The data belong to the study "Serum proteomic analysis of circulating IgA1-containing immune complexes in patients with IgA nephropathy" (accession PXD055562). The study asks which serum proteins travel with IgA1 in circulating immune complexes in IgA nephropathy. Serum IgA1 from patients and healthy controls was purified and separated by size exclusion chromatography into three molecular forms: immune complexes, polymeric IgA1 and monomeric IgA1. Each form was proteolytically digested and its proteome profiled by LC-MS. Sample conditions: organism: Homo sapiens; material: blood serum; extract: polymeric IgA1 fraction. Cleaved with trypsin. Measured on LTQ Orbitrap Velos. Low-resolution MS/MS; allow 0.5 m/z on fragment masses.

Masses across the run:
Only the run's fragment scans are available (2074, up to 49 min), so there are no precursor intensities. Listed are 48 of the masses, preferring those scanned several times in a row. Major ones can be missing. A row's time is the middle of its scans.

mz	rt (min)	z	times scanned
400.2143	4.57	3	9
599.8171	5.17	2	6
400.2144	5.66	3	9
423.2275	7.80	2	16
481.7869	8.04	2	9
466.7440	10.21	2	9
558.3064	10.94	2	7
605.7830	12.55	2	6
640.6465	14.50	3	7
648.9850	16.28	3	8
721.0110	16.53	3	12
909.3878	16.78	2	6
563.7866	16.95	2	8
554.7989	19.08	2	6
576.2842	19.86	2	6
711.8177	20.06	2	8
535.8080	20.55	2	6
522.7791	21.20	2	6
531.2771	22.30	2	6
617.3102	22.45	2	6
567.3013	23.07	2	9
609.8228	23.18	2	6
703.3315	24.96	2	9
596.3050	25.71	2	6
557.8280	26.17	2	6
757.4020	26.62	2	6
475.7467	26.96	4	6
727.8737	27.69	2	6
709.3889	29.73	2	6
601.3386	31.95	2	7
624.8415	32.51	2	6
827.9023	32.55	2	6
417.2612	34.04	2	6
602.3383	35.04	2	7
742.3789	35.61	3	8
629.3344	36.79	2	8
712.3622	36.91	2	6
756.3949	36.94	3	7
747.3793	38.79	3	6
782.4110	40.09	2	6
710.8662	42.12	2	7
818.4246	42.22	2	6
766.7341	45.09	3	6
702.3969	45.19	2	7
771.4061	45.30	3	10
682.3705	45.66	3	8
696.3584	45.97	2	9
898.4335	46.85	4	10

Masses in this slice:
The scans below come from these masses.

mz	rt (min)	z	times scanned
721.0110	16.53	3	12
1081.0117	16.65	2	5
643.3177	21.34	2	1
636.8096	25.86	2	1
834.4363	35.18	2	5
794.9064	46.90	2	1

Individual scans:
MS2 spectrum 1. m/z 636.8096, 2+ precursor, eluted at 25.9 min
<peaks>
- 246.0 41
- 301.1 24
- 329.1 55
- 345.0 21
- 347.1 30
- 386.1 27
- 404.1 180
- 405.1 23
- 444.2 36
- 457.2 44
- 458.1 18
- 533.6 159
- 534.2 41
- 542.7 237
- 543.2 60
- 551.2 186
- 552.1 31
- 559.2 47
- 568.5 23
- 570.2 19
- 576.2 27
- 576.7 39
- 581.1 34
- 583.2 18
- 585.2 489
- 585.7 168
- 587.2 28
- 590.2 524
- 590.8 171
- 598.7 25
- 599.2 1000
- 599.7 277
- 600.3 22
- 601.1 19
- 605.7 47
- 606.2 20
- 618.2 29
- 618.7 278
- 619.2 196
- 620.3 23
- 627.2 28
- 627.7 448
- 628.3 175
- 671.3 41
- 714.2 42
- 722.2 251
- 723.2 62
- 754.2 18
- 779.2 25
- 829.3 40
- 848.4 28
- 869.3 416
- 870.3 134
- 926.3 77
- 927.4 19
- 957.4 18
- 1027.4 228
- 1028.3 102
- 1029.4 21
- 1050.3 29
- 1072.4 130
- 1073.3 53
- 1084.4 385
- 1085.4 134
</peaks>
Assigned peaks:
ion	m/z
y3 +GLG	246.0
y4 +T	347.1
y5 +G	404.1
y6 +F	551.2
y7 +Y	714.2
y8 +D	829.3
y9 +K	957.4
y10 +D	1072.4
y11 2+ +T	587.2
b4	444.2
b5 +D	559.2
b6 +Y	722.2
b7 +F	869.3
b8 +G	926.3
b9 +T	1027.4
b10 +G	1084.4
b10 2+	542.7
b11 2+ +L	599.2
y4-H2O	329.1
y5-H2O	386.1
b11-H2O 2+	590.2
prec-H2O 2+	627.7
y5 iso1	405.1
y6 iso1	552.1
b6 iso1	723.2
b7 iso1	870.3
b8 iso1	927.4
b9 iso1	1028.3
y10 iso1	1073.3
b10 iso1	1085.4
Putative peptide: VTDKDYFGTGLG
Confidence in the match: 99%

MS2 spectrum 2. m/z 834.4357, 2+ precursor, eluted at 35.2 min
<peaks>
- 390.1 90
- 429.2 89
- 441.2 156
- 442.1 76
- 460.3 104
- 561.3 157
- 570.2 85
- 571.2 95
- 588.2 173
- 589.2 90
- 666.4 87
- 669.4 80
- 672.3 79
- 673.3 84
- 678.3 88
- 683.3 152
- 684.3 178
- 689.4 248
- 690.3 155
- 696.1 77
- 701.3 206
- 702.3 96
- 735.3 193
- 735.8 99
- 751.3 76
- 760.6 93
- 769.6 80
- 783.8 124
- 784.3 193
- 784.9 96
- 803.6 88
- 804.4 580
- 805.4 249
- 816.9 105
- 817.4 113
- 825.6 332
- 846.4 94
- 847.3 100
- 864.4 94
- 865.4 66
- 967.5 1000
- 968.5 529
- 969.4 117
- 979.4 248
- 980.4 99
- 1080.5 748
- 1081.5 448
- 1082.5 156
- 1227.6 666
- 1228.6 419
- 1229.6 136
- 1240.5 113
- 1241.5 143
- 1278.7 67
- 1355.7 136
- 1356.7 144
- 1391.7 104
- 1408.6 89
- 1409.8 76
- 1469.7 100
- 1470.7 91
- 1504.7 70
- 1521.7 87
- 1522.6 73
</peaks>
Assigned peaks:
ion	m/z
y4	460.3
y5 +T	561.3
y6 +Q	689.4
y7 +D	804.4
y8 +Y	967.5
y9 +L	1080.5
y10 +F	1227.6
y11 +Q	1355.7
y11 2+	678.3
y12 +N	1469.7
y12 2+	735.3
y13 2+ +P	783.8
b4	441.2
b5 +F	588.2
b6 +L	701.3
b7 +Y	864.4
b8 +D	979.4
b12	1408.6
b13 +I	1521.7
y6-NH3	672.3
y11-H2O 2+	669.4
b5-H2O	570.2
b5-NH3	571.2
b6-H2O	683.3
b6-NH3	684.3
b7-H2O	846.4
b7-NH3	847.3
b11-NH3	1278.7
b12-NH3	1391.7
b13-NH3	1504.7
a6	673.3
prec-H2O 2+	825.6
b5 iso1	589.2
b6 iso1	702.3
y7 iso1	805.4
b7 iso1	865.4
y8 iso1	968.5
b8 iso1	980.4
y9 iso1	1081.5
y10 iso1	1228.6
y11 iso1	1356.7
b12 iso1	1409.8
y12 iso1	1470.7
b13 iso1	1522.6
Putative peptide: TPNQFLYDQTSIIK
Confidence in the match: 99%

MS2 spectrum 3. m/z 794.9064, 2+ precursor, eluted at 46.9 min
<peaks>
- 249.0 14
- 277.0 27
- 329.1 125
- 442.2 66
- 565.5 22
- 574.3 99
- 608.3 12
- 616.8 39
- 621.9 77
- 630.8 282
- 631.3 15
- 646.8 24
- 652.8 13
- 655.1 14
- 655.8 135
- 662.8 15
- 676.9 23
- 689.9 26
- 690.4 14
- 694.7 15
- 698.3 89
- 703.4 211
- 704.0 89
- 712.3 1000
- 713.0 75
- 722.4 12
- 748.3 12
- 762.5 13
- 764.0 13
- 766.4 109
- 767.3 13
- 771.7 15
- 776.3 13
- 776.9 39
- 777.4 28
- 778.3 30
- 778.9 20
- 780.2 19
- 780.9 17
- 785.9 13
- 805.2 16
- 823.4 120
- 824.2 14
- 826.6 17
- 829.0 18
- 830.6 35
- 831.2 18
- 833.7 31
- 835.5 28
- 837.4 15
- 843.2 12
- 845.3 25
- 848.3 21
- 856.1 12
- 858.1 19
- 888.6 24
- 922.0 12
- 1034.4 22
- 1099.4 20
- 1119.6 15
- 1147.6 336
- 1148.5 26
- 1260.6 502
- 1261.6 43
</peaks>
Assigned peaks:
ion	m/z
y2 +YF	329.1
y6	766.4
y10 2+	616.8
b7	722.4
b8 +T	823.4
b10 +PN	1034.4
b11 +I	1147.6
b11 2+	574.3
b12 +L	1260.6
b12 2+	630.8
b13 2+ +Y	712.3
b13-H2O 2+	703.4
y6 iso1	767.3
b8 iso1	824.2
b11 iso1	1148.5
b12 iso1	1261.6
Putative peptide: ADAVLHDTPNILYF
Confidence in the match: 99%

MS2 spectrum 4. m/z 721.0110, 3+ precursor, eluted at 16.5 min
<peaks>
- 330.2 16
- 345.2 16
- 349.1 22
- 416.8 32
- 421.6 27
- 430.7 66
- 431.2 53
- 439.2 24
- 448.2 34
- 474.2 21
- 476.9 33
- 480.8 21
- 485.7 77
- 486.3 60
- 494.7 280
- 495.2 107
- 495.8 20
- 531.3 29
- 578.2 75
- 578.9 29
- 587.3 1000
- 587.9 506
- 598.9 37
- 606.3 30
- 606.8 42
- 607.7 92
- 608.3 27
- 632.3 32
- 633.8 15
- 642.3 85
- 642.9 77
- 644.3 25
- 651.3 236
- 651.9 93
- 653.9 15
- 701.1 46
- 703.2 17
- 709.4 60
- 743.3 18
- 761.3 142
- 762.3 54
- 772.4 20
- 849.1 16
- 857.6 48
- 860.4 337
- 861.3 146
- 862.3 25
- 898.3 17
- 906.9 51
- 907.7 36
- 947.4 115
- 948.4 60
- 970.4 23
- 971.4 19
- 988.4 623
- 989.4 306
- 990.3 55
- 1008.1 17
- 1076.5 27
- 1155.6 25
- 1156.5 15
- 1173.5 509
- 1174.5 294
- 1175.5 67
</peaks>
Assigned peaks:
ion	m/z
y3 +SDK	349.1
y4 +V	448.2
y9	947.4
y9 2+	474.2
y10 +E	1076.5
y11 +P	1173.5
y11 2+	587.3
b3 +TDK	345.2
b5 +GE	531.3
b6 +T	632.3
b7 +E	761.3
b9 +VQ	988.4
b9 2+	494.7
b11 2+ +PE	607.7
b16 2+	857.6
b17 2+ +V	906.9
b9-H2O	970.4
b12-H2O 2+ or y12-H2O 2+	642.3
b12 2+ or y12 2+	651.3
y8 or b8	860.4
b7 iso1	762.3
y9 iso1	948.4
b9 iso1	989.4
y11 iso1	1174.5
Putative peptide: TDKGETEVQPESPDTVVSDK
Confidence in the match: 99%

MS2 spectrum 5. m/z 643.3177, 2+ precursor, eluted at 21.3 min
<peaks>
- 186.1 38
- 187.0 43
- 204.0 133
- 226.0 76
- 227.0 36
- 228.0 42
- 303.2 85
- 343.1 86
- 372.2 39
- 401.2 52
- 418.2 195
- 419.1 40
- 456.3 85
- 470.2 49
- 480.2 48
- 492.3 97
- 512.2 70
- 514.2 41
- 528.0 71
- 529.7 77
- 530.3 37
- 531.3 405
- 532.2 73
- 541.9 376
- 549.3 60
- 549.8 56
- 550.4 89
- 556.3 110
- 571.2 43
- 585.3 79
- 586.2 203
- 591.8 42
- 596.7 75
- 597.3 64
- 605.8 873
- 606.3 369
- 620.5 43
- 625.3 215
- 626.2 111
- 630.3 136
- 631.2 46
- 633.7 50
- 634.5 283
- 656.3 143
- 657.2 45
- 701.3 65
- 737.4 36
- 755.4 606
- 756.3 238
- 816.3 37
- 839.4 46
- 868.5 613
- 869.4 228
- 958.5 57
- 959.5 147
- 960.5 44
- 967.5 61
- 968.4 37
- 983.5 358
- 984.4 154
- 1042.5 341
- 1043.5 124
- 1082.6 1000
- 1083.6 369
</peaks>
Assigned peaks:
ion	m/z
y2 +QG	204.0
y3 +V	303.2
y4 +D	418.2
y5 +L	531.3
y6 +V	630.3
y7 +A	701.3
y8 +D	816.3
y10 +PE	1042.5
b4	470.2
b5 +D	585.3
b6 +A	656.3
b7 +V	755.4
b8 +L	868.5
b9 +D	983.5
b9 2+	492.3
b10 +V	1082.6
b10 2+	541.9
b11 2+ +Q	605.8
y2-H2O	186.1
y2-NH3	187.0
y4-NH3	401.2
y5-NH3	514.2
b7-H2O	737.4
prec-H2O 2+	634.5
y4 iso1	419.1
y5 iso1	532.2
y6 iso1	631.2
b6 iso1	657.2
b7 iso1	756.3
b8 iso1	869.4
b9 iso1	984.4
y10 iso1	1043.5
b10 iso1	1083.6
Putative peptide: DKPEDAVLDVQG
Confidence in the match: 99%

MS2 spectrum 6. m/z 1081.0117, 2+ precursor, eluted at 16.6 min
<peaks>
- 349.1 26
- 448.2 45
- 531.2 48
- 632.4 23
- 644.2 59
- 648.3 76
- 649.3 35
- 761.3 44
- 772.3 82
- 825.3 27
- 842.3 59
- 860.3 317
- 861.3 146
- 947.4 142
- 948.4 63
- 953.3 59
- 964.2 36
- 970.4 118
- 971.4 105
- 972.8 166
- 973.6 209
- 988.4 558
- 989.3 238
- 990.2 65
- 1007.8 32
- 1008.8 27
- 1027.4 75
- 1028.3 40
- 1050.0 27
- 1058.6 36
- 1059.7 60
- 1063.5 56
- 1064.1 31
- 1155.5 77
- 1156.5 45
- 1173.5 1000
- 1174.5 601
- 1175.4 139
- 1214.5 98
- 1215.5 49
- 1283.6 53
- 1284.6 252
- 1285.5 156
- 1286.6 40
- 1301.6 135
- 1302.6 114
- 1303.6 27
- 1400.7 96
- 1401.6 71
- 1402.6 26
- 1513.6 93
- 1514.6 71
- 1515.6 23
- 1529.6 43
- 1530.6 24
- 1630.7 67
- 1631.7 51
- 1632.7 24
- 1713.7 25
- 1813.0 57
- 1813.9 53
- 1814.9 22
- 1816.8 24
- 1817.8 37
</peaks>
The same neutral mass as scan 4, in a different charge state and at about the same time. Recurring here: that scan's b5, b6, b7, b9, y3, y4, y9 and y11.
Assigned peaks:
ion	m/z
y3 +SDK	349.1
y4 +V	448.2
y6 +TV	648.3
y9 +SPD	947.4
y11 +PE	1173.5
y13 +VQ	1400.7
y14 +E	1529.6
y15 +T	1630.7
y17 +GE	1816.8
y18 2+ +K	972.8
b5	531.2
b6 +T	632.4
b7 +E	761.3
b9 +VQ	988.4
b11 +PE	1214.5
b14 +SPD	1513.6
b16 +TV	1713.7
y10-H2O	1058.6
y11-H2O	1155.5
b9-H2O	970.4
y8 or b8	860.3
y12-NH3 or b12-NH3	1284.6
y12 or b12	1301.6
y6 iso1	649.3
y9 iso1	948.4
b9 iso1	989.3
y11 iso1	1174.5
b11 iso1	1215.5
y13 iso1	1401.6
b14 iso1	1514.6
y14 iso1	1530.6
y15 iso1	1631.7
Putative peptide: TDKGETEVQPESPDTVVSDK
Confidence in the match: 99%

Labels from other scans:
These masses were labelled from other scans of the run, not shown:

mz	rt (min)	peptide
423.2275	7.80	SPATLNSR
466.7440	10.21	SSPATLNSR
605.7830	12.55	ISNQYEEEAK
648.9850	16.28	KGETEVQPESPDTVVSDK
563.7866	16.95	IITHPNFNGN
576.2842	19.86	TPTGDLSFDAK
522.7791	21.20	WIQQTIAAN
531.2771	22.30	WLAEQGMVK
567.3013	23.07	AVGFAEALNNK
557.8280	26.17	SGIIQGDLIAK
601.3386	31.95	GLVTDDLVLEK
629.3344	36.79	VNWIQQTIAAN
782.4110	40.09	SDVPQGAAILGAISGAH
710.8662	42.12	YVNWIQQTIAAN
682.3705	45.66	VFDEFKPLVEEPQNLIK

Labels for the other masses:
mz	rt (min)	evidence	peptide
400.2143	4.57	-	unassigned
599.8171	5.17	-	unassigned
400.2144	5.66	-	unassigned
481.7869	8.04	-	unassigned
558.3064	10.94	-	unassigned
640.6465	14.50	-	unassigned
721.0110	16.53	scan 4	TDKGETEVQPESPDTVVSDK
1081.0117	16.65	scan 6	TDKGETEVQPESPDTVVSDK
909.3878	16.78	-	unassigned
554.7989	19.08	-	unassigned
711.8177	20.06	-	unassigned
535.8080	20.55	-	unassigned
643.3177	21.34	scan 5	DKPEDAVLDVQG
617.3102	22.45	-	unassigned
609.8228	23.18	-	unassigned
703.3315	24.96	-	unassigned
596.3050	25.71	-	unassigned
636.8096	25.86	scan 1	VTDKDYFGTGLG
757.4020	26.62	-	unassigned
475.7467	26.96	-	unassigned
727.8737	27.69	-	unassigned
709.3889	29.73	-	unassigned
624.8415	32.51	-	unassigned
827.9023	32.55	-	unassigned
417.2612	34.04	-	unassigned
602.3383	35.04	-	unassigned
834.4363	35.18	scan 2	TPNQFLYDQTSIIK
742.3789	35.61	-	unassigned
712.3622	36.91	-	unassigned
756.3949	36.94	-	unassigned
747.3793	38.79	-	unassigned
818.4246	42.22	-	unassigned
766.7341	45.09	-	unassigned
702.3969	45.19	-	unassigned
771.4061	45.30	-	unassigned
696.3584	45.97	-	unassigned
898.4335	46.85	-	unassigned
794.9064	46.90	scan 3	ADAVLHDTPNILYF